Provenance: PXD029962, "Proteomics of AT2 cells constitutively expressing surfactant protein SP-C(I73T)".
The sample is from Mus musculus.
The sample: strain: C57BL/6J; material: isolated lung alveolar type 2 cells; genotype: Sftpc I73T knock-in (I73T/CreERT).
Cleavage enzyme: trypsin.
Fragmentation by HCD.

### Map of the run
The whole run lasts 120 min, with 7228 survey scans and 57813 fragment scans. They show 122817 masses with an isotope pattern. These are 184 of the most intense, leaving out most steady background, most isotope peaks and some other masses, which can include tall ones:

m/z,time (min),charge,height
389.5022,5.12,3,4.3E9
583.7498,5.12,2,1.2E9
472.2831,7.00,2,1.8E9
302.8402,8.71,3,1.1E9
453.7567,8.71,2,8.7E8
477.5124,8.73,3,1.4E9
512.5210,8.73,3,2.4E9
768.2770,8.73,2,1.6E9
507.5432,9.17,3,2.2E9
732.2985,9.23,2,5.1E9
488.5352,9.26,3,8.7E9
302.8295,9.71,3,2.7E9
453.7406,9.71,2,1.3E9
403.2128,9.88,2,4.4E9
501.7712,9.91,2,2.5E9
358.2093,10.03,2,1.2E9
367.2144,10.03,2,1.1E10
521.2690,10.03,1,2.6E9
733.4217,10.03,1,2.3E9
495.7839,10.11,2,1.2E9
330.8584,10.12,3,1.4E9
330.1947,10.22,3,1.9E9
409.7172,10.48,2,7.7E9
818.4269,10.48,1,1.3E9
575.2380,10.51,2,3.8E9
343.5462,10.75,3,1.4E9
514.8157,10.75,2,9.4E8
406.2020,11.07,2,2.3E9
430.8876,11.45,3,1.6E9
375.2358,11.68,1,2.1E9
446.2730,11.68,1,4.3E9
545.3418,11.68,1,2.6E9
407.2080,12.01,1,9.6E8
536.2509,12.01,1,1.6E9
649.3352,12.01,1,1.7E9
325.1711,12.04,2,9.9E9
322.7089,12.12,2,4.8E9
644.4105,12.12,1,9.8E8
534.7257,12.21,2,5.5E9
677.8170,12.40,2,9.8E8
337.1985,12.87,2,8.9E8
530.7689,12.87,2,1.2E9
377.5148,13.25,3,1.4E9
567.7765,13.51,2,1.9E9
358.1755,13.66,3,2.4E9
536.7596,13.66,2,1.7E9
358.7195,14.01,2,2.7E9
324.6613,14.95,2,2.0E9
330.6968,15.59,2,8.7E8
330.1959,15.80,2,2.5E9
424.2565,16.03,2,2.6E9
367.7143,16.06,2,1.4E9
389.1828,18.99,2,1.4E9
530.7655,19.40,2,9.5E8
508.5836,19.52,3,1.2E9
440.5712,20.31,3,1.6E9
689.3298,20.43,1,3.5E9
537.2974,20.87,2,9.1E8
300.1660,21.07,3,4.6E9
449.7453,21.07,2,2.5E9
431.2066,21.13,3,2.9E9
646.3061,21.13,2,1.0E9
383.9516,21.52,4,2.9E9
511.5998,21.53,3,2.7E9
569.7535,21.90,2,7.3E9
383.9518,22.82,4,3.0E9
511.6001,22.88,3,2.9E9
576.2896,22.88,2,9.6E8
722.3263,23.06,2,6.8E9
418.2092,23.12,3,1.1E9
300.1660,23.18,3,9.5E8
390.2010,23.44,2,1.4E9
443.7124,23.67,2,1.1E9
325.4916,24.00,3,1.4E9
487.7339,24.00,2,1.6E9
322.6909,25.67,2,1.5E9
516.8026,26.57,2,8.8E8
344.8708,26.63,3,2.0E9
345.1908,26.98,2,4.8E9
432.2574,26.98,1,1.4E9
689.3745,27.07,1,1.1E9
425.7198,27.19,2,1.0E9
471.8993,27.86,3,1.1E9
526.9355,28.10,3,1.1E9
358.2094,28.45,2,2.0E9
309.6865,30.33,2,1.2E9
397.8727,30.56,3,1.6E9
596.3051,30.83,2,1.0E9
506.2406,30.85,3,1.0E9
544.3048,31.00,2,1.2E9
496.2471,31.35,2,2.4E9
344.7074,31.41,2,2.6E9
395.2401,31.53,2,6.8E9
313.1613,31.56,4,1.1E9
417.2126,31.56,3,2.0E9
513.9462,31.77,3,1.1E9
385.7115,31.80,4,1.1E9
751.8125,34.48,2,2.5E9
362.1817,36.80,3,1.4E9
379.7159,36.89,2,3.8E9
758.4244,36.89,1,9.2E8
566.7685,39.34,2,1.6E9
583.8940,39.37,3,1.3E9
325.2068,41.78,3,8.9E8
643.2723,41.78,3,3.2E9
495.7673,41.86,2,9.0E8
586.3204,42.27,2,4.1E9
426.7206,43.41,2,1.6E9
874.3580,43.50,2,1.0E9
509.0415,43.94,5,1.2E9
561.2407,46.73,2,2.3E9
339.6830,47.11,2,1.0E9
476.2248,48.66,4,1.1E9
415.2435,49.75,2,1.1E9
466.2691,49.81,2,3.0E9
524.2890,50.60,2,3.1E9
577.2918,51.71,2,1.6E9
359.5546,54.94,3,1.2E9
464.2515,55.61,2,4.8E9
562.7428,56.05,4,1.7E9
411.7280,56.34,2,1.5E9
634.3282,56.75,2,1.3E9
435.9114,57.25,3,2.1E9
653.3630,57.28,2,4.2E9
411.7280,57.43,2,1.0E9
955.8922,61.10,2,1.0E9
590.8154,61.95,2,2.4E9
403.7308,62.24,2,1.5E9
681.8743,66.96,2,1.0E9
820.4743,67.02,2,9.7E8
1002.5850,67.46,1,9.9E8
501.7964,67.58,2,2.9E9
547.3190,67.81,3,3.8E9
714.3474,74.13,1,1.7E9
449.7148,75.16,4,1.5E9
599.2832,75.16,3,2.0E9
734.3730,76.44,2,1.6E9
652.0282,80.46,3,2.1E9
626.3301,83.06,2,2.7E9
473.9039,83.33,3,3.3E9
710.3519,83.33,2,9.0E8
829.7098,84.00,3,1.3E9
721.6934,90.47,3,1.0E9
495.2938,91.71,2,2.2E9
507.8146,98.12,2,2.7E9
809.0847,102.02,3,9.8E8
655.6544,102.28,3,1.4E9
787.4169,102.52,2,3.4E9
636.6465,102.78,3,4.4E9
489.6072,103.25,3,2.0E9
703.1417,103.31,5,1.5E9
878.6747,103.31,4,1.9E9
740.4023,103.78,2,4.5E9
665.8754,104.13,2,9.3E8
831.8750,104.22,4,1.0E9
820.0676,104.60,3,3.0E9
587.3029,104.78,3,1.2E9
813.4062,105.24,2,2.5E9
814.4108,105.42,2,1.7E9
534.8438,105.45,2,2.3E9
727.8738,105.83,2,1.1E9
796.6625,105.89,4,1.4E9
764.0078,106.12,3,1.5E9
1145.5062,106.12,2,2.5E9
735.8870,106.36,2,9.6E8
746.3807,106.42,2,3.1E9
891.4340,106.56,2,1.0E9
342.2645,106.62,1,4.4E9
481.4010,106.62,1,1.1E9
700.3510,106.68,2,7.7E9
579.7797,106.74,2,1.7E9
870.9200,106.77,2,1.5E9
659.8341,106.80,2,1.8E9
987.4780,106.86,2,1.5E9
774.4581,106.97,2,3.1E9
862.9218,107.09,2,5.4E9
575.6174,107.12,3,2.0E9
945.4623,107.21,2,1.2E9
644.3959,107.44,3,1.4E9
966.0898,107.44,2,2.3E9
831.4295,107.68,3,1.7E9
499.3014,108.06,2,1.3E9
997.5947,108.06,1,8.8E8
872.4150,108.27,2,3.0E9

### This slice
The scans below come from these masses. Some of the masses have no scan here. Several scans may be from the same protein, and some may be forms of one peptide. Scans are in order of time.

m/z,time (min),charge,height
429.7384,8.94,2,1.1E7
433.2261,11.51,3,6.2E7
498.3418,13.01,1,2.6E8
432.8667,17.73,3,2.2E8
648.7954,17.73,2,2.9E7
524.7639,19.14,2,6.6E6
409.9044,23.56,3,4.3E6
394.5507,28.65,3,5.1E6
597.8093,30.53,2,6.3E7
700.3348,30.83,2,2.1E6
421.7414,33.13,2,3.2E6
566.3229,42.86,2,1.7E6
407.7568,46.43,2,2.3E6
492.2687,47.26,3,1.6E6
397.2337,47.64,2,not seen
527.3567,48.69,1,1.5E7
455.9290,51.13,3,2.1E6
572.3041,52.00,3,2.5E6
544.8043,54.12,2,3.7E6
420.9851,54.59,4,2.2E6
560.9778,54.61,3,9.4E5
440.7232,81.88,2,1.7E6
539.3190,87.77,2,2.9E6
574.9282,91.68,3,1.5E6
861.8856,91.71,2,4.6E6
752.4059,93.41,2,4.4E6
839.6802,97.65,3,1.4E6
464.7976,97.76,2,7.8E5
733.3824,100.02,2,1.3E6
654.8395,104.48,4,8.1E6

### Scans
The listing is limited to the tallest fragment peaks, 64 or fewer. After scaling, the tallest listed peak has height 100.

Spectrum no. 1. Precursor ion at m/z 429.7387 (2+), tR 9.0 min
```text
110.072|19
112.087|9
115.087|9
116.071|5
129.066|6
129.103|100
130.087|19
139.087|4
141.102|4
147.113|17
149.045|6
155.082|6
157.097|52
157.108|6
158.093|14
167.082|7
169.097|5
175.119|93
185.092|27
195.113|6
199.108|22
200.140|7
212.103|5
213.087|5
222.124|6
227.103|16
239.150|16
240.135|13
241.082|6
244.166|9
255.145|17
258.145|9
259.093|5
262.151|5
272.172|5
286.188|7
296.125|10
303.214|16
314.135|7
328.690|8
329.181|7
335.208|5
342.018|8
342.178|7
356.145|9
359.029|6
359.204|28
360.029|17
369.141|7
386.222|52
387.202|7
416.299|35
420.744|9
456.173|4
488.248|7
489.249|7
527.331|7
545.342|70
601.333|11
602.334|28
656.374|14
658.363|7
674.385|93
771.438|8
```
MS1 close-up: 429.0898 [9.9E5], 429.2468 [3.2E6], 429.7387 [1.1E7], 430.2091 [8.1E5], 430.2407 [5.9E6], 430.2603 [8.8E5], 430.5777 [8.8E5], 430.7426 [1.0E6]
Identified fragments: 175.119 y1; 303.214 y2; 416.299 y3; 545.342 y4; 674.385 y5; 771.438 y6; 386.222 y6^2; 185.092 b2; 314.135 b3; 157.108 y1-H2O; 158.093 y1-NH3; 286.188 y2-NH3; 527.331 y4-H2O; 656.374 y5-H2O; 328.690 y5-H2O^2; 329.181 y5-NH3^2; 167.082 b2-H2O; 296.125 b3-H2O; 157.097 a2; 199.108 int PE-CO; 227.103 int PE; 241.082 int EE-H2O; 259.093 int EE; 356.145 int PEE; 112.087 imm(R-NH3)
Ranking:
1. SPEEIKR (99%)

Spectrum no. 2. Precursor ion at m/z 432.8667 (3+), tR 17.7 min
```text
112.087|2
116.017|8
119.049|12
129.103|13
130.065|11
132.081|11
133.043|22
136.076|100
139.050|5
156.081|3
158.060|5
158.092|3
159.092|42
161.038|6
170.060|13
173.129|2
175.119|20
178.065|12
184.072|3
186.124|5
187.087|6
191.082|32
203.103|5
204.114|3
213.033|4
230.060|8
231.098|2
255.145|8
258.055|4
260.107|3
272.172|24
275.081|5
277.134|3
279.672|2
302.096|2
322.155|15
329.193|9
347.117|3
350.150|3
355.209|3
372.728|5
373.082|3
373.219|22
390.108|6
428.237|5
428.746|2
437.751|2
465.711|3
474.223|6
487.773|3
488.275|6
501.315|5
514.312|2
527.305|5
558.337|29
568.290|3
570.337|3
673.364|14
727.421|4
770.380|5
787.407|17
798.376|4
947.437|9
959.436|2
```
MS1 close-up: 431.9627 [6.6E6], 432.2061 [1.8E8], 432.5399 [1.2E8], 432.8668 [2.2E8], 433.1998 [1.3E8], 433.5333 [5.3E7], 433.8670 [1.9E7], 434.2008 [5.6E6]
Identified fragments: 175.119 y1; 272.172 y2; 373.219 y3; 501.315 y4; 558.337 y5; 279.672 y5^2; 673.364 y6; 787.407 y7; 947.437 y8; 474.223 y8^2; 350.150 b2; 158.092 y1-NH3; 255.145 y2-NH3; 355.209 y3-H2O; 770.380 y7-NH3; 465.711 y8-NH3^2; 322.155 a2; 186.124 int GK; 275.081 int C[Carbamidomethyl]N; 347.117 int WC[Carbamidomethyl]; 390.108 int C[Carbamidomethyl]ND; 112.087 imm(R-NH3); 133.043 imm(C(cam)); 136.076 imm(Y); 159.092 imm(W)
Ranking:
1. YWC[Carbamidomethyl]NDGKTPR (98%)

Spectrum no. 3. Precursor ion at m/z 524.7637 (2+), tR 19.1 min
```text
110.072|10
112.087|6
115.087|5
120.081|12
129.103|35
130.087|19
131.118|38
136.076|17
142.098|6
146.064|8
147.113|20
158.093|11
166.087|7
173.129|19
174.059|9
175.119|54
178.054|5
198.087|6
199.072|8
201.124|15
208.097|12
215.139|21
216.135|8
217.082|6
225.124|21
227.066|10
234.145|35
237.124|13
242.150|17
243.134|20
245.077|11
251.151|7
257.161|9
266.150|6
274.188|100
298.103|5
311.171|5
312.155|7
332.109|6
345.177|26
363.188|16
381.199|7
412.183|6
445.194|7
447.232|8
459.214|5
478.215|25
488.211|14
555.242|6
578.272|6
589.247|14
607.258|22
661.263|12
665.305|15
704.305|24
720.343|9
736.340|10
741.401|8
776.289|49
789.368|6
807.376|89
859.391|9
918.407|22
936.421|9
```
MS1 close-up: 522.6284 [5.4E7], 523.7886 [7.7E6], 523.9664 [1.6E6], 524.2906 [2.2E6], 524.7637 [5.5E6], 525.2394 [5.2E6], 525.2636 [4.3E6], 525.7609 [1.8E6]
Identified fragments: 147.113 y1; 234.145 y2; 363.188 y3; 478.215 y4; 607.258 y5; 720.343 y6; 807.376 y7; 242.150 b2; 129.103 y1-H2O; 130.087 y1-NH3; 216.135 y2-H2O; 345.177 y3-H2O; 589.247 y5-H2O; 789.368 y7-H2O; 918.407 y8-NH3; 459.214 y8-H2O^2; 225.124 b2-NH3; 311.171 b3-H2O; 312.155 b3-NH3; 332.109 int DES; 445.194 int SLED
Ranking:
1. IQSLEDESK (99%)

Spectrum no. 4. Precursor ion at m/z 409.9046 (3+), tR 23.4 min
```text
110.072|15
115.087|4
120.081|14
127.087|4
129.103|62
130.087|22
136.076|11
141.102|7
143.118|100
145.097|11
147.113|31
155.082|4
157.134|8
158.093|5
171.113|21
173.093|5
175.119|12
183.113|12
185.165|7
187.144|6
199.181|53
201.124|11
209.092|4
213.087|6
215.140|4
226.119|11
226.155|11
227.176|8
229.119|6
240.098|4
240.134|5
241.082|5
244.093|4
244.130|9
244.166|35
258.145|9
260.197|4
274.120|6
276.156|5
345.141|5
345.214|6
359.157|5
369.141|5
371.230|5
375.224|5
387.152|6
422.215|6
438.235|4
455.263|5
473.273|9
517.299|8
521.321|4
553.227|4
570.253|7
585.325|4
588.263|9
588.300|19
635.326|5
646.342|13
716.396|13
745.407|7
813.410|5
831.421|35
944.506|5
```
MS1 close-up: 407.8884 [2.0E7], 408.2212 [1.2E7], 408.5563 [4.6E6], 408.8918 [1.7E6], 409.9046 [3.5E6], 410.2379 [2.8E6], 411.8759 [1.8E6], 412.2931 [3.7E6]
Identified fragments: 147.113 y1; 244.166 y2; 345.214 y3; 473.273 y4; 588.300 y5; 716.396 y6; 831.421 y7; 944.506 y8; 171.113 b2; 129.103 y1-H2O; 130.087 y1-NH3; 226.155 y2-H2O; 455.263 y4-H2O; 813.410 y7-H2O; 143.118 a2; 199.181 int LI-CO; 201.124 int ID-CO; 227.176 int LI; 229.119 int ID; 244.093 int DQ; 244.130 int DK; 345.141 int DQT; 359.157 int DKD
Ranking:
1. AVLIDKDQTPK (99%)

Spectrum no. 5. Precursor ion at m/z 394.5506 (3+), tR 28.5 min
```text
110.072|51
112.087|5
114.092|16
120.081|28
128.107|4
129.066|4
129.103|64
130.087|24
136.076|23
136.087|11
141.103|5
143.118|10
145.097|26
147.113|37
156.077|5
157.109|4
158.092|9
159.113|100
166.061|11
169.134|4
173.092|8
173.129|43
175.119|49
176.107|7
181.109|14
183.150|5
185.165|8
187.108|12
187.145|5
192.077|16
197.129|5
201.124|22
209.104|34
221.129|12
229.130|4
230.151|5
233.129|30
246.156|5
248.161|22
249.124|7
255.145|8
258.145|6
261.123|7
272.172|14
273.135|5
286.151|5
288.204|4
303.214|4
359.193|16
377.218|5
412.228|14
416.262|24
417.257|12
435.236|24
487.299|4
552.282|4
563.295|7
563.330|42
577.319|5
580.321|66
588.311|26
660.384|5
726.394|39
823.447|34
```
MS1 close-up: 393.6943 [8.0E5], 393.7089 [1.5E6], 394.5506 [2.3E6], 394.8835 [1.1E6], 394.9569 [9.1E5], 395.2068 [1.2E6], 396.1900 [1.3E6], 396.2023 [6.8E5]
Identified fragments: 175.119 y1; 272.172 y2; 435.236 y3; 563.330 y4; 726.394 y5; 823.447 y6; 412.228 y6^2; 187.108 b2; 359.193 b4; 157.109 y1-H2O; 158.092 y1-NH3; 255.145 y2-NH3; 159.113 a2; 552.282 int PYKY; 112.087 imm(R-NH3); 136.076 imm(Y)
Ranking:
1. SVTAPYKYPR (99%)

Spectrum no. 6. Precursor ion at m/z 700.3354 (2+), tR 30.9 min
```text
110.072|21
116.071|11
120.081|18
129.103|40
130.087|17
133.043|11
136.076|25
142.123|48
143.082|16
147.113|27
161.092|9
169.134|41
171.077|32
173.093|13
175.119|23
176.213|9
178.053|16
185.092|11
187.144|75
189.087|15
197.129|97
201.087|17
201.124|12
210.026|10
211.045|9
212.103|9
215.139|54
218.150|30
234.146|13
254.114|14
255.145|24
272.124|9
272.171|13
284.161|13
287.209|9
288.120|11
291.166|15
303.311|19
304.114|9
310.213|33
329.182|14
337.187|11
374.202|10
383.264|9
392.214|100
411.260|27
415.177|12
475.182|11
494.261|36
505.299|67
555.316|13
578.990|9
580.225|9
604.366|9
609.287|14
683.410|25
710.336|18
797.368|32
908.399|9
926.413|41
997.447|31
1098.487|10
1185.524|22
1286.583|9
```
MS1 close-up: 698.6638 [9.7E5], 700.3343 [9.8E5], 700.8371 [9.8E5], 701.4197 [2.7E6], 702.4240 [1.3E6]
Identified fragments: 147.113 y1; 218.150 y2; 494.261 y4; 609.287 y5; 710.336 y6; 797.368 y7; 926.413 y8; 997.447 y9; 1098.487 y10; 1185.524 y11; 1286.583 y12; 215.139 b2; 129.103 y1-H2O; 130.087 y1-NH3; 201.124 y2-NH3; 329.182 y3-H2O; 908.399 y8-H2O; 197.129 b2-H2O; 284.161 b3-H2O; 187.144 a2; 288.120 int AES; 304.114 int STD; 120.081 imm(F)
Ranking:
1. ITSTAESTDFEAK (99%)

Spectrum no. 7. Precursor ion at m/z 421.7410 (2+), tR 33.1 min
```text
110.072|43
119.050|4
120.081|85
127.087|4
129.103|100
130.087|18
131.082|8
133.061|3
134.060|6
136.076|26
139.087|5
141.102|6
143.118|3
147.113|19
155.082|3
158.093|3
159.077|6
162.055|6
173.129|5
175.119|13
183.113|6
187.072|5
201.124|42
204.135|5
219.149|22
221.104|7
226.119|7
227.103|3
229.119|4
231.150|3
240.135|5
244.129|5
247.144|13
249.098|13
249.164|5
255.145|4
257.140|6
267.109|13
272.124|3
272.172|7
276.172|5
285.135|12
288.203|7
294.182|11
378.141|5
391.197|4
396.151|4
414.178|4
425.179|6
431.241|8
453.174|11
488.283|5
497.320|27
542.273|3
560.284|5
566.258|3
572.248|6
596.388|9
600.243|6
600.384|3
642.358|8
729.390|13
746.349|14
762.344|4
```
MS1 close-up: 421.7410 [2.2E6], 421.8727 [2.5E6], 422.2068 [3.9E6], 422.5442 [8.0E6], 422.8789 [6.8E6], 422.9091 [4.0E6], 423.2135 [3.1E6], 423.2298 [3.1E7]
Identified fragments: 175.119 y1; 288.203 y2; 488.283 y4; 642.358 y6; 729.390 y7; 201.124 b2; 158.093 y1-NH3; 183.113 b2-H2O; 240.135 b3-H2O; 173.129 a2
Ranking:
1. LSGPAELR (90%)

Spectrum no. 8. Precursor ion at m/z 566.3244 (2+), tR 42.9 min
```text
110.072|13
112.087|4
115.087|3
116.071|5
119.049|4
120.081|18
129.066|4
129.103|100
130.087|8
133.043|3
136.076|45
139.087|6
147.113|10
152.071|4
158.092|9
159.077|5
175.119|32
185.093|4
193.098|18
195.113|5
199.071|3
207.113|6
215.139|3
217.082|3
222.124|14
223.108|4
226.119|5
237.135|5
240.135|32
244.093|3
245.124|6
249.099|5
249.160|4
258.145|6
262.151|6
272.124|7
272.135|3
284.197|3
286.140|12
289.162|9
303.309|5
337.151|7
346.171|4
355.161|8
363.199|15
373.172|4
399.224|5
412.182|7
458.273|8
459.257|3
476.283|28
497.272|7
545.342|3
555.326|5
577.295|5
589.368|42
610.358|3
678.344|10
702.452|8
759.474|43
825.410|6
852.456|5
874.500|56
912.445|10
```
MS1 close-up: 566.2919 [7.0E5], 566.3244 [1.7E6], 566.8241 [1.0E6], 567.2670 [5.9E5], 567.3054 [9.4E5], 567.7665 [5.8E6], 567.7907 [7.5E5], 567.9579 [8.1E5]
Identified fragments: 175.119 y1; 262.151 y2; 363.199 y3; 476.283 y4; 589.368 y5; 702.452 y6; 759.474 y7; 874.500 y8; 258.145 b2; 373.172 b3; 158.092 y1-NH3; 245.124 y2-NH3; 346.171 y3-NH3; 458.273 y4-H2O; 459.257 y4-NH3; 240.135 b2-H2O; 355.161 b3-H2O; 412.182 b4-H2O; 215.139 int LT; 284.197 int GLI; 286.140 int DGL; 399.224 int DGLI; 112.087 imm(R-NH3)
Ranking:
1. EKDGLILTSR (99%)

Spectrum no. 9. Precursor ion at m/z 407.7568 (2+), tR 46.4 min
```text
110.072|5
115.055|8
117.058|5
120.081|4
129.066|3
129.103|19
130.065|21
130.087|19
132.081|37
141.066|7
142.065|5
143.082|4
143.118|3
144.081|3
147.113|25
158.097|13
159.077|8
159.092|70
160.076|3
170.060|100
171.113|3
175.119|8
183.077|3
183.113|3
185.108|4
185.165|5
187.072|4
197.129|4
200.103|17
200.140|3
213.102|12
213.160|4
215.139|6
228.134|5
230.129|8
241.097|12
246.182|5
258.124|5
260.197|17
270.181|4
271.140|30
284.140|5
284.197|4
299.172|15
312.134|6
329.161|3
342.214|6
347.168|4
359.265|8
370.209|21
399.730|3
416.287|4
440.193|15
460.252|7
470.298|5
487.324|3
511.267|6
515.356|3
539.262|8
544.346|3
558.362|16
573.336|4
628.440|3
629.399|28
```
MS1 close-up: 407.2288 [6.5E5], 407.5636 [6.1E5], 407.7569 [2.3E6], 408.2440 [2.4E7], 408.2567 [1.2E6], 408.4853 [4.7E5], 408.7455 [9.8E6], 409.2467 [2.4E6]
Identified fragments: 147.113 y1; 246.182 y2; 416.287 y4; 515.356 y5; 628.440 y6; 187.072 b2; 129.103 y1-H2O; 130.087 y1-NH3; 159.077 a2
Ranking:
1. GELVAVVK (80%)
2. VAVGEIVK (10%)
Different peptides fit this precursor.
Further peaks fit a co-eluting peptide: WAAQVIK, 2+, precursor 408.24. Ions: 258.124 b2; 260.197 y2; 329.161 b3; 359.265 y3; 487.324 y4; 558.362 y5; 629.399 y6

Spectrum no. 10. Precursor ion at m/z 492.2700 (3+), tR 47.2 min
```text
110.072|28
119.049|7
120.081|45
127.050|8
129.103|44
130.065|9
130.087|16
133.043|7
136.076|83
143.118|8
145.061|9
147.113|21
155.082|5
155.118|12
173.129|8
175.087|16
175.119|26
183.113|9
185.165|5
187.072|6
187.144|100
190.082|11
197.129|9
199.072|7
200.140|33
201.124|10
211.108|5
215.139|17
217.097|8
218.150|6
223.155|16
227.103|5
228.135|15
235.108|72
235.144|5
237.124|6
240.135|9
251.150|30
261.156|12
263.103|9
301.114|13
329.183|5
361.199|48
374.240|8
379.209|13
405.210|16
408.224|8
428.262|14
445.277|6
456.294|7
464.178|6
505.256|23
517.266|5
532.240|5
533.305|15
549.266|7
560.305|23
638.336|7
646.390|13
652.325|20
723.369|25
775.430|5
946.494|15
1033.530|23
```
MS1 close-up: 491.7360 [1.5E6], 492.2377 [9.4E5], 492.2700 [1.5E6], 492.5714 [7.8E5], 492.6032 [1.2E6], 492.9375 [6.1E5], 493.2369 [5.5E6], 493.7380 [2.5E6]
Identified fragments: 175.119 y1; 405.210 y3; 533.305 y4; 646.390 y5; 775.430 y6; 946.494 y8; 1033.530 y9; 517.266 y9^2; 215.139 b2; 329.183 b3; 197.129 b2-H2O; 187.144 a2; 301.114 int GNE
Ranking:
1. TLNLSGNELKTER (99%)

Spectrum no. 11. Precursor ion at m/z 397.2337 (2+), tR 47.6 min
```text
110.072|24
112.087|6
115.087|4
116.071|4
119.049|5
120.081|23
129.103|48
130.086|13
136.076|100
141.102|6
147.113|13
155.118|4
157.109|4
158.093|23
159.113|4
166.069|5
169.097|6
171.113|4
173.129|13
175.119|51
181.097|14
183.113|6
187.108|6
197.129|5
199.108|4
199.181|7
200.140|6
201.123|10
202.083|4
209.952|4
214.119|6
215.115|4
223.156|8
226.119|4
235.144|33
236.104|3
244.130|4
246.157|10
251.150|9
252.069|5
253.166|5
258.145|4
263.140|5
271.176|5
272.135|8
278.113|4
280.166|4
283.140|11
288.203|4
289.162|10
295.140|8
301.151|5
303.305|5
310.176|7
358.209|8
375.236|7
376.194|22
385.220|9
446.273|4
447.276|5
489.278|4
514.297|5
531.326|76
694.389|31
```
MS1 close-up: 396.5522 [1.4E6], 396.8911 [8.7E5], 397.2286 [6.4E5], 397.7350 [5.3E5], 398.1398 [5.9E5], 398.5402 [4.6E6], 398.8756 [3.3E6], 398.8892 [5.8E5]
Identified fragments: 175.119 y1; 288.203 y2; 375.236 y3; 531.326 y5; 694.389 y6; 263.140 b2; 157.109 y1-H2O; 158.093 y1-NH3; 271.176 y2-NH3; 358.209 y3-NH3; 514.297 y5-NH3; 235.144 a2; 159.113 int VS-CO; 169.097 int VS-H2O; 173.129 int SL-CO; 183.113 int SL-H2O; 187.108 int VS; 201.123 int SL; 226.119 int GVS-H2O; 244.130 int GVS; 112.087 imm(R-NH3); 136.076 imm(Y)
Ranking:
1. VYGVSLR (98%)

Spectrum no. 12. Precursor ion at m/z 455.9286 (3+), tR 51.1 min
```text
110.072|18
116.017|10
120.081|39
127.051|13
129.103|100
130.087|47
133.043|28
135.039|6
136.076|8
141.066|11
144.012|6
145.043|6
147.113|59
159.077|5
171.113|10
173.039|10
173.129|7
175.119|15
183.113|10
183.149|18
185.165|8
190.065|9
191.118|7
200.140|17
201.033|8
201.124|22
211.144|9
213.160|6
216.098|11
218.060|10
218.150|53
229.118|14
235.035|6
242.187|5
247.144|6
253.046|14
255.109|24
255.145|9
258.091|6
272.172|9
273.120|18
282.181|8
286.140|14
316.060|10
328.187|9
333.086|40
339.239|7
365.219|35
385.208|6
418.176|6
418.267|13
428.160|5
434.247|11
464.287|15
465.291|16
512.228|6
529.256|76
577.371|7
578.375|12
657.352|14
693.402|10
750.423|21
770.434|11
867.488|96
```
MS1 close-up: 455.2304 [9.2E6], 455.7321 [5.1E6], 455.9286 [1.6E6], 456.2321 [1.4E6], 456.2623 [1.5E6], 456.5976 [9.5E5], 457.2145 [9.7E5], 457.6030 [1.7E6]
Identified fragments: 175.119 y1; 272.172 y2; 529.256 y4; 657.352 y5; 770.434 y6; 867.488 y7; 434.247 y7^2; 171.113 b2; 255.145 y2-NH3; 512.228 y4-NH3; 255.109 int GTN-H2O; 273.120 int GTN; 339.239 int PLK; 133.043 imm(C(cam))
Ranking:
1. IGTNLPLKPC[Carbamidomethyl]PR (99%)
Further peaks fit a co-eluting peptide: C[Carbamidomethyl]GDLVFAK, 2+, precursor 455.23. Ions: 147.113 y1; 218.060 b2; 218.150 y2; 333.086 b3; 365.219 y3; 464.287 y4; 577.371 y5

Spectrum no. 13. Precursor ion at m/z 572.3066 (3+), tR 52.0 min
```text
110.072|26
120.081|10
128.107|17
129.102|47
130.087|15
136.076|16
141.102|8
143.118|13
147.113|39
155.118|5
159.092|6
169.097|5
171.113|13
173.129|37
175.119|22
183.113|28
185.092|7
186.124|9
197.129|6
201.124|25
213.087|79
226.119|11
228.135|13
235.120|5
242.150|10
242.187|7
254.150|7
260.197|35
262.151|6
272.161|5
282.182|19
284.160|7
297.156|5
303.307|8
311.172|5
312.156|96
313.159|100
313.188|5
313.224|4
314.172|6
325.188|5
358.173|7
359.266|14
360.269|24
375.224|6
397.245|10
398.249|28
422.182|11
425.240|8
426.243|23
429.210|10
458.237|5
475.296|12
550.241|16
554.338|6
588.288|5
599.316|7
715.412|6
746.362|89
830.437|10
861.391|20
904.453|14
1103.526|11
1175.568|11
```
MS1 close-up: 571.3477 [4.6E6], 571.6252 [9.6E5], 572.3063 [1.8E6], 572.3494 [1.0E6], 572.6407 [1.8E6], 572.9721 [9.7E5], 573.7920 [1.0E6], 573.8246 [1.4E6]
Identified fragments: 175.119 y1; 262.151 y2; 422.182 y3; 550.241 y4; 746.362 y6; 861.391 y7; 1103.526 y9; 201.124 b2; 183.113 b2-H2O; 282.182 b3-H2O; 173.129 a2; 228.135 int VAG; 242.150 int AGL; 254.150 int TVA-H2O; 272.161 int TVA; 312.156 int DPV; 313.188 int AGLA; 325.188 int PVQ; 358.173 int GK[Carbamidomethyl]D; 429.210 int AGK[Carbamidomethyl]D
Ranking:
1. VTVAGLAGK[Carbamidomethyl]DPVQC[Carbamidomethyl]SR (70%)

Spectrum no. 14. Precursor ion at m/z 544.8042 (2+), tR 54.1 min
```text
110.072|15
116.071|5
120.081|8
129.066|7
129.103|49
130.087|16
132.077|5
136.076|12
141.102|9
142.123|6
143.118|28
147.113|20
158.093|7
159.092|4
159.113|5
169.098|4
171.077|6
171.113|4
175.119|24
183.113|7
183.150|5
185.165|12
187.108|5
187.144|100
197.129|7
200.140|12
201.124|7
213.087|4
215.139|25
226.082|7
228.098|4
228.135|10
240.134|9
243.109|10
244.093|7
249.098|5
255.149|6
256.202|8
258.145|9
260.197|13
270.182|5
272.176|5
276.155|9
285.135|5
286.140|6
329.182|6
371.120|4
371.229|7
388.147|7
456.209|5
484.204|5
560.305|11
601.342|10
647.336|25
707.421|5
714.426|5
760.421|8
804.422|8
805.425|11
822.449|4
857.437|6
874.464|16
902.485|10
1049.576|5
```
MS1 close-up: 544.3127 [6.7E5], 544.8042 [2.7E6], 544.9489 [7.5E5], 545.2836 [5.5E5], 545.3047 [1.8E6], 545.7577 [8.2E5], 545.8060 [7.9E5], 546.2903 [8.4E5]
Compared with scan 10, this peptide measures about 386.19 Da lighter. Recurring here: that scan's b2 and b3. Moved by the same mass: scan 10's y4 to 147.113 (y1 here), y5 to 260.197 (y2 here), y8 to 560.305 (y5 here), y9 to 647.336 (y6 here).
Identified fragments: 147.113 y1; 260.197 y2; 560.305 y5; 647.336 y6; 760.421 y7; 874.464 y8; 215.139 b2; 329.182 b3; 129.103 y1-H2O; 130.087 y1-NH3; 371.229 y3-H2O; 857.437 y8-NH3; 197.129 b2-H2O; 187.144 a2; 240.134 int LSG-H2O; 258.145 int LSG; 388.147 int SGNE
Ranking:
1. TLNLSGNELK (99%)

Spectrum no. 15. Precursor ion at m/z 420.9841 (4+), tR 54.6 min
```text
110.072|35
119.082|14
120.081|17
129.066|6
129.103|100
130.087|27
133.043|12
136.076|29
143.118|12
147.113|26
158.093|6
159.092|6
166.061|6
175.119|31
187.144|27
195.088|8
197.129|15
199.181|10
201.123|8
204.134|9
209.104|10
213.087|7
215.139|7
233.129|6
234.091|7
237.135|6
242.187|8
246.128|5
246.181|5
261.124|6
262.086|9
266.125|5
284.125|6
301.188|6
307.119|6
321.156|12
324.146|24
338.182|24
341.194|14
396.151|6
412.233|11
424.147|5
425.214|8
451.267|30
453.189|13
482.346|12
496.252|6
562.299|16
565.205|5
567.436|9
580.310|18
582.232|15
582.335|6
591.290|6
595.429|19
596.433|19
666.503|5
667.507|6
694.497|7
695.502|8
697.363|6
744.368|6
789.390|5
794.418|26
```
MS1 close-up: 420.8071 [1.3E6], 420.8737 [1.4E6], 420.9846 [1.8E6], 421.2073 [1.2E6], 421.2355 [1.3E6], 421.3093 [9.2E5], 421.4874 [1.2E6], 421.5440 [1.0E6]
Identified fragments: 147.113 y1; 204.134 y2; 341.194 y3; 412.233 y4; 582.335 y6; 697.363 y7; 233.129 y7^3; 794.418 y8; 262.086 b2; 129.103 y1-H2O; 130.087 y1-NH3; 234.091 a2; 266.125 int AHG; 284.125 int PDA; 591.290 int PDAVAH; 110.072 imm(H); 133.043 imm(C(cam))
Ranking:
1. TC[Carbamidomethyl]TLGIIKPDAVAHGK (99%)
Further peaks fit a co-eluting peptide: WHEEVEIYR, 3+, precursor 420.87. Ions: 175.119 y1; 324.146 b2; 338.182 y2; 451.267 y3; 453.189 b3; 580.310 y4; 582.232 b4

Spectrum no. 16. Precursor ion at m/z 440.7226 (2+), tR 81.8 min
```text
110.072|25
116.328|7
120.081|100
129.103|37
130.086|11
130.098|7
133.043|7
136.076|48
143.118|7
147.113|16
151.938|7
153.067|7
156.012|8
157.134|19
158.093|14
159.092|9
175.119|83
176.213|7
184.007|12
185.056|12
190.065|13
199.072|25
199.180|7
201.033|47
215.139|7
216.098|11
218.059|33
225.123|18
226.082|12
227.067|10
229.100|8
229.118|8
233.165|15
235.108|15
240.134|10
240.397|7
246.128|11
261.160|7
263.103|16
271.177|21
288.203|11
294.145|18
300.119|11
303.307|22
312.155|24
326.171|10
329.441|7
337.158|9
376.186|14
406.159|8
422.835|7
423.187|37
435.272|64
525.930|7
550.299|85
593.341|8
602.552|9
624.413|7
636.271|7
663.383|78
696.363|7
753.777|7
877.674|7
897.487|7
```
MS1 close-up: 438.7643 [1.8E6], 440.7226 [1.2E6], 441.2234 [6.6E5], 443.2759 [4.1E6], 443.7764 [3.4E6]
Identified fragments: 175.119 y1; 288.203 y2; 435.272 y3; 550.299 y4; 663.383 y5; 218.059 b2; 158.093 y1-NH3; 271.177 y2-NH3; 190.065 a2; 229.118 int LD; 233.165 int FL-CO; 235.108 int DF-CO; 261.160 int FL; 263.103 int DF; 376.186 int LDF; 120.081 imm(F); 133.043 imm(C(cam))
Ranking:
1. GC[Carbamidomethyl]LDFLR (85%)

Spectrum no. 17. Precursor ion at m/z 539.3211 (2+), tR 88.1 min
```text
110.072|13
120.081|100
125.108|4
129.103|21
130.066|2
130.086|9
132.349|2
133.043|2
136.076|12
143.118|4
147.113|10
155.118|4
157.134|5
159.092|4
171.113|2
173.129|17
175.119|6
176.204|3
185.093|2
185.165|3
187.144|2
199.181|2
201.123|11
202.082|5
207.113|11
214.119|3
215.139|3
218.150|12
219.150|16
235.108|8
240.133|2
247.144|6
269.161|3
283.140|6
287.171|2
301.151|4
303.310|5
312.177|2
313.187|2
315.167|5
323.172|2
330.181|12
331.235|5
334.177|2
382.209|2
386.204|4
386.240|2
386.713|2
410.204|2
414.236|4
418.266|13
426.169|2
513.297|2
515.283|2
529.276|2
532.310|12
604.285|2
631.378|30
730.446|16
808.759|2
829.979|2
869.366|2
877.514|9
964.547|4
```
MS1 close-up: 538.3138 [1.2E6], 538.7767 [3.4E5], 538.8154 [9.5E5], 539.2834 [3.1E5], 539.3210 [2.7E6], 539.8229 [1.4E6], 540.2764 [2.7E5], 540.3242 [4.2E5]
Identified fragments: 147.113 y1; 218.150 y2; 331.235 y3; 418.266 y4; 532.310 y5; 631.378 y6; 730.446 y7; 877.514 y8; 964.547 y9; 201.123 b2; 129.103 y1-H2O; 130.086 y1-NH3; 515.283 y5-NH3; 330.181 b3-H2O; 173.129 a2; 202.082 int NS; 207.113 int SF-CO; 214.119 int VN; 219.150 int FV-CO; 235.108 int SF; 247.144 int FV; 283.140 int VNS-H2O; 301.151 int VNS; 313.187 int VVN; 315.167 int NSL; 334.177 int SFV; 386.204 int NSLA; 414.236 int VNSL; 120.081 imm(F)
Ranking:
1. LSFVVNSLAK (99%)

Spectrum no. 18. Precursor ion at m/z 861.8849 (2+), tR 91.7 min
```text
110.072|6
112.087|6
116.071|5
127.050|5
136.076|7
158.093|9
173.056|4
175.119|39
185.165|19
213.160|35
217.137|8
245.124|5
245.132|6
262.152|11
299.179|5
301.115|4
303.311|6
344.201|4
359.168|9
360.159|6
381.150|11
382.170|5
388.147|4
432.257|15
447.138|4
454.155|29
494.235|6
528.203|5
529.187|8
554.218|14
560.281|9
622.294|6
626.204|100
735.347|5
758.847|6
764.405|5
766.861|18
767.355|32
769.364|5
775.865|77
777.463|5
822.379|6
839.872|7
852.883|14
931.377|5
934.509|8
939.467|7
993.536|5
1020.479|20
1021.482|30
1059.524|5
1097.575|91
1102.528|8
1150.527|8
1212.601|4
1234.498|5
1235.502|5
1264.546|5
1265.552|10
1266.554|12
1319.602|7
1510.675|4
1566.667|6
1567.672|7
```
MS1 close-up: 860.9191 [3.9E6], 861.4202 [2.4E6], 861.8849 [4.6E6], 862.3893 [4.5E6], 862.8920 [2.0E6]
Identified fragments: 175.119 y1; 262.152 y2; 764.405 y6; 934.509 y8; 1097.575 y9; 775.865 y13^2; 173.056 b2; 301.115 b3; 388.147 b4; 626.204 b6; 1234.498 b11; 158.093 y1-NH3; 245.124 y2-NH3; 359.168 y3-NH3; 766.861 y13-H2O^2; 767.355 y13-NH3^2; 852.883 parent-H2O^2; 454.155 int QSTD[Cation:Na]; 112.087 imm(R-NH3); 136.076 imm(Y); 1235.502 b11 iso1
Ranking:
1. GDQSTDYGIFQINSR with a sodium ion in place of a proton (+21.982 Da) (unlocalised) (90%)

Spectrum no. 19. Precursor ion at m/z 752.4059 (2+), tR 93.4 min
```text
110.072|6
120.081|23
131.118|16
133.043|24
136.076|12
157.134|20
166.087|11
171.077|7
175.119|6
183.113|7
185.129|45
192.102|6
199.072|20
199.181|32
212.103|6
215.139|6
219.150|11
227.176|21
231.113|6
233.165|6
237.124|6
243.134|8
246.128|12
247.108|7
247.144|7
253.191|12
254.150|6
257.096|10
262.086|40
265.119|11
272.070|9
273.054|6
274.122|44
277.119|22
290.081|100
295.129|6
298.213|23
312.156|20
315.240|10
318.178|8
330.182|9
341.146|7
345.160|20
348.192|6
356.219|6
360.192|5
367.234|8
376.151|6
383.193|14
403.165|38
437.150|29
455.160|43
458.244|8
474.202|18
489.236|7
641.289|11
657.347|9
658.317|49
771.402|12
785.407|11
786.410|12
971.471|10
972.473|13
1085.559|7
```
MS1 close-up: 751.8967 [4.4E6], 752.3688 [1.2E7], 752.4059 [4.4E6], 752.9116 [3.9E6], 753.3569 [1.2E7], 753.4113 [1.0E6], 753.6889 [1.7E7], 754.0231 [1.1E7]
Identified fragments: 318.178 y3; 658.317 y6; 771.402 y7; 227.176 b2; 356.219 b3; 641.289 y6-NH3; 199.181 a2; 136.076 imm(Y)
Ranking:
1. ILEYTLLPNENGK (90%)

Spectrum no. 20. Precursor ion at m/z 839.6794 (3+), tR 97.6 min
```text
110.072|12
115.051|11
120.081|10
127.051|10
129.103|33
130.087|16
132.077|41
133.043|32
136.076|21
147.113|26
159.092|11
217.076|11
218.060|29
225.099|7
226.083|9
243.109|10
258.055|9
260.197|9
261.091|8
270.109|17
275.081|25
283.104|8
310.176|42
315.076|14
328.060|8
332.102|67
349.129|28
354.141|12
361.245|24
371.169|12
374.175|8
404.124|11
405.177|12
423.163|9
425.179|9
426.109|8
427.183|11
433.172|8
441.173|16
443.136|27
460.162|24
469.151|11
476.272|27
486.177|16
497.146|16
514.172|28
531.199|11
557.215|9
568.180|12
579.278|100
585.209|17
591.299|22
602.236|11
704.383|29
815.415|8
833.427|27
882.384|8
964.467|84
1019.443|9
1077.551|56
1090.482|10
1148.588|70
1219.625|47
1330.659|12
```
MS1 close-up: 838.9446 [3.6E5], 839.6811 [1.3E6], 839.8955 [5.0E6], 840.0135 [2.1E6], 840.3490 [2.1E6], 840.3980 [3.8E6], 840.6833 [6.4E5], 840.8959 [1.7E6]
Identified fragments: 147.113 y1; 310.176 y2; 579.278 y5; 882.384 y8; 1019.443 y9; 1090.482 y10; 275.081 b2; 404.124 b3; 129.103 y1-H2O; 130.087 y1-NH3; 258.055 b2-NH3; 270.109 int DPG; 433.172 int PGDY; 441.173 int HSTD; 110.072 imm(H); 133.043 imm(C(cam)); 136.076 imm(Y); 159.092 imm(W)
Ranking:
1. NC[Carbamidomethyl]EEDDYTTWLAHSTDPGDYK (90%)

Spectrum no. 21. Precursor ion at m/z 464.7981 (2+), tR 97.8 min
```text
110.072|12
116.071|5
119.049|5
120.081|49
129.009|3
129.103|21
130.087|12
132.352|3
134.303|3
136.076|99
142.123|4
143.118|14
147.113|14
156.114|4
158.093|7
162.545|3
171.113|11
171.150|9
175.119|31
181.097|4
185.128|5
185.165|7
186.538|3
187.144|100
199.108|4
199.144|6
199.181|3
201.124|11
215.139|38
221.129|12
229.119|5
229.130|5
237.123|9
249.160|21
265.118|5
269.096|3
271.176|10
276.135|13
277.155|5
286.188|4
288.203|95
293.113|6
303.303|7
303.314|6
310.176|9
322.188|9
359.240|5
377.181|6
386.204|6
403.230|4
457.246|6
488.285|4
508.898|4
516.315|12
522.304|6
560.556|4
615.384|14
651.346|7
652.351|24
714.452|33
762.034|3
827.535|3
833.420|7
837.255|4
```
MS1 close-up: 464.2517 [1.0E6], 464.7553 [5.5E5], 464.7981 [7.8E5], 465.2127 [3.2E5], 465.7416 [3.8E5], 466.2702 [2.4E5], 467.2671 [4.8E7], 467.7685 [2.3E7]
Identified fragments: 175.119 y1; 288.203 y2; 403.230 y3; 516.315 y4; 615.384 y5; 714.452 y6; 827.535 y7; 215.139 b2; 158.093 y1-NH3; 271.176 y2-NH3; 386.204 y3-NH3; 187.144 a2; 171.150 int VV-CO; 199.144 int VV; 201.124 int LD-CO; 229.119 int LD
Ranking:
1. TLVVLDIR (99%)

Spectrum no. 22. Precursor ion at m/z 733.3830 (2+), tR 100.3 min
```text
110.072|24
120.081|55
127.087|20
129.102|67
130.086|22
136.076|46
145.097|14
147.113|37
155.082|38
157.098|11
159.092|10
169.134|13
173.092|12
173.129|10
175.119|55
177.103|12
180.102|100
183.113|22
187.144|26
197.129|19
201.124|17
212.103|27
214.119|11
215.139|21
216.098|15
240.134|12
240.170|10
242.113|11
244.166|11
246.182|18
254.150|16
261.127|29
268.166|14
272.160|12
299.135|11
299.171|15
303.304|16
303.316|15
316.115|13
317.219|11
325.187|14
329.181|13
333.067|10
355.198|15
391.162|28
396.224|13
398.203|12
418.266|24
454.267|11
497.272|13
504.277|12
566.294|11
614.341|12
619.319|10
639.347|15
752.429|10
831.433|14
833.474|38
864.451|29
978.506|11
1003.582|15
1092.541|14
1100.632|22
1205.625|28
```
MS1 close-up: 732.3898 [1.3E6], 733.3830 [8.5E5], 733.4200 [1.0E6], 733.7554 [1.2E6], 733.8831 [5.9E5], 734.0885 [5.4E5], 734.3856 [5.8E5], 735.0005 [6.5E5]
Identified fragments: 175.119 y1; 504.277 y4; 831.433 y7; 978.506 y8; 1092.541 y9; 1205.625 y10; 261.127 b2; 197.129 b2-CH4SO; 120.081 imm(F)
Ranking:
1. LM[Oxidation]LNFNNVSIER (99%)
Further peaks fit a co-eluting peptide: LTGTVGVAAVTAGPGLTNTVTAVK, 3+, precursor 733.42. Ions: 147.113 y1; 215.139 b2; 246.182 y2; 272.160 b3; 317.219 y3; 418.266 y4; 833.474 y8; 1003.582 y10; 1100.632 y11

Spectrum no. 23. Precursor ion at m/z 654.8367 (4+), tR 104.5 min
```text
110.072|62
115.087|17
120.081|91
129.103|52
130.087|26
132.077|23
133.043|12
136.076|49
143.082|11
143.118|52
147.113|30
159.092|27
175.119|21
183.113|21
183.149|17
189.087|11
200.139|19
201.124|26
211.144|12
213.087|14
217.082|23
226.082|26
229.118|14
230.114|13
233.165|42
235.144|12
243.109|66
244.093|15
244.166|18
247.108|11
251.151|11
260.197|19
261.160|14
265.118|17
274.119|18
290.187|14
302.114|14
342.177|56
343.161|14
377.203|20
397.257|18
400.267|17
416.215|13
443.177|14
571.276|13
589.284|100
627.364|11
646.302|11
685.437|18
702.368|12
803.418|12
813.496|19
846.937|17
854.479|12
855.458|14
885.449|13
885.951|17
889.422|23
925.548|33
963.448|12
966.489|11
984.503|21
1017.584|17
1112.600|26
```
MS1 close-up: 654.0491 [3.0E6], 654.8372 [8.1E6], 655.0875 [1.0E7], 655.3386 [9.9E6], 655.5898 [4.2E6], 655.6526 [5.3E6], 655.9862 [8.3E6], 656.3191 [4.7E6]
Identified fragments: 147.113 y1; 260.197 y2; 397.257 y3; 855.458 y7; 984.503 y8; 1112.600 y9; 885.449 y15^2; 243.109 b2; 342.177 b3; 129.103 y1-H2O; 130.087 y1-NH3; 966.489 y8-H2O; 226.082 b2-NH3; 343.161 int VDQ; 110.072 imm(H); 136.076 imm(Y); 885.951 y15^2 iso1
Ranking:
1. NQVYTQLSEVDQVKEDLTEHIK (90%)

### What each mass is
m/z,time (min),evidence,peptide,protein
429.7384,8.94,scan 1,SPEEIKR,Mpst
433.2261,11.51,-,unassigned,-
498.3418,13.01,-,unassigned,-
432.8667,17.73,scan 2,YWC[Carbamidomethyl]NDGKTPR,Lyz2 (or a close relative)
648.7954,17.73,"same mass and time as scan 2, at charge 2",YWC[Carbamidomethyl]NDGKTPR,Lyz2 (or a close relative)
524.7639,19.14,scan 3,IQSLEDESK,Mia2
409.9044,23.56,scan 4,AVLIDKDQTPK,Hibch
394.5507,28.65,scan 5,SVTAPYKYPR,Acsm1 (or a close relative)
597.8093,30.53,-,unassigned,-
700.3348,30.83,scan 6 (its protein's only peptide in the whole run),ITSTAESTDFEAK,Slco4c1 (rests on one peptide)
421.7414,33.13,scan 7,LSGPAELR,Mia2
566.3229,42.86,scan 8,EKDGLILTSR,Park7
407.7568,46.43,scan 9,GELVAVVK (uncertain),"Nme9, if the peptide is right"
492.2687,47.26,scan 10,TLNLSGNELKTER,Nxf1
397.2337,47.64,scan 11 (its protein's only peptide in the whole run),VYGVSLR,Sh3bp1 (rests on one peptide)
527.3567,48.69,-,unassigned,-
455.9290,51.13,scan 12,IGTNLPLKPC[Carbamidomethyl]PR,Mtfr1l
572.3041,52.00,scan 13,VTVAGLAGK[Carbamidomethyl]DPVQC[Carbamidomethyl]SR (uncertain),"Park7, if the peptide is right"
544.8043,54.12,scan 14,TLNLSGNELK,Nxf1
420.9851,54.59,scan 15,TC[Carbamidomethyl]TLGIIKPDAVAHGK,Nme9
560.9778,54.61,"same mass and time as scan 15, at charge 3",TC[Carbamidomethyl]TLGIIKPDAVAHGK,Nme9
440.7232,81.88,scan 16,GC[Carbamidomethyl]LDFLR,Tars1 (or a close relative)
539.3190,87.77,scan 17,LSFVVNSLAK,Bpifb1
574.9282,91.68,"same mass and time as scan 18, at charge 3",GDQSTDYGIFQINSR with a sodium ion in place of a proton (+21.982 Da); the site is not settled,Lyz2
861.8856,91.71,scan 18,"GDQSTDYGIFQINSR, carrying a sodium ion in place of a proton (+21.982 Da) at an undetermined site",Lyz2
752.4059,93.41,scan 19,ILEYTLLPNENGK,Bpifb1
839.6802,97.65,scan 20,NC[Carbamidomethyl]EEDDYTTWLAHSTDPGDYK,Sort1
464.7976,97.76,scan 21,TLVVLDIR,Cep78
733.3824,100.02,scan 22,LM[Oxidation]LNFNNVSIER,Bpifb1
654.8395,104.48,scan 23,NQVYTQLSEVDQVKEDLTEHIK,Mia2

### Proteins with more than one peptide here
- Scans 2 and 18: 2 peptides of Lysozyme C-2 (Lyz2, P08905). These scans cover residues 66-90 of its 148 residues. 1 of the peptides could also come from a close relative.
- Scans 3, 7 and 23: 3 peptides of Melanoma inhibitory activity protein 2 (Mia2, Q91ZV0). These scans cover residues 770-778, 929-950 and 1227-1234 of its 1396 residues.
- Scans 10 and 14: 2 peptides of Nuclear RNA export factor 1 (Nxf1, Q99JX7). These scans cover residues 294-306 of its 618 residues.
- Scans 17, 19 and 22: 3 peptides of BPI fold-containing family B member 1 (Bpifb1, Q61114). These scans cover residues 172-181, 394-405 and 428-440 of its 474 residues.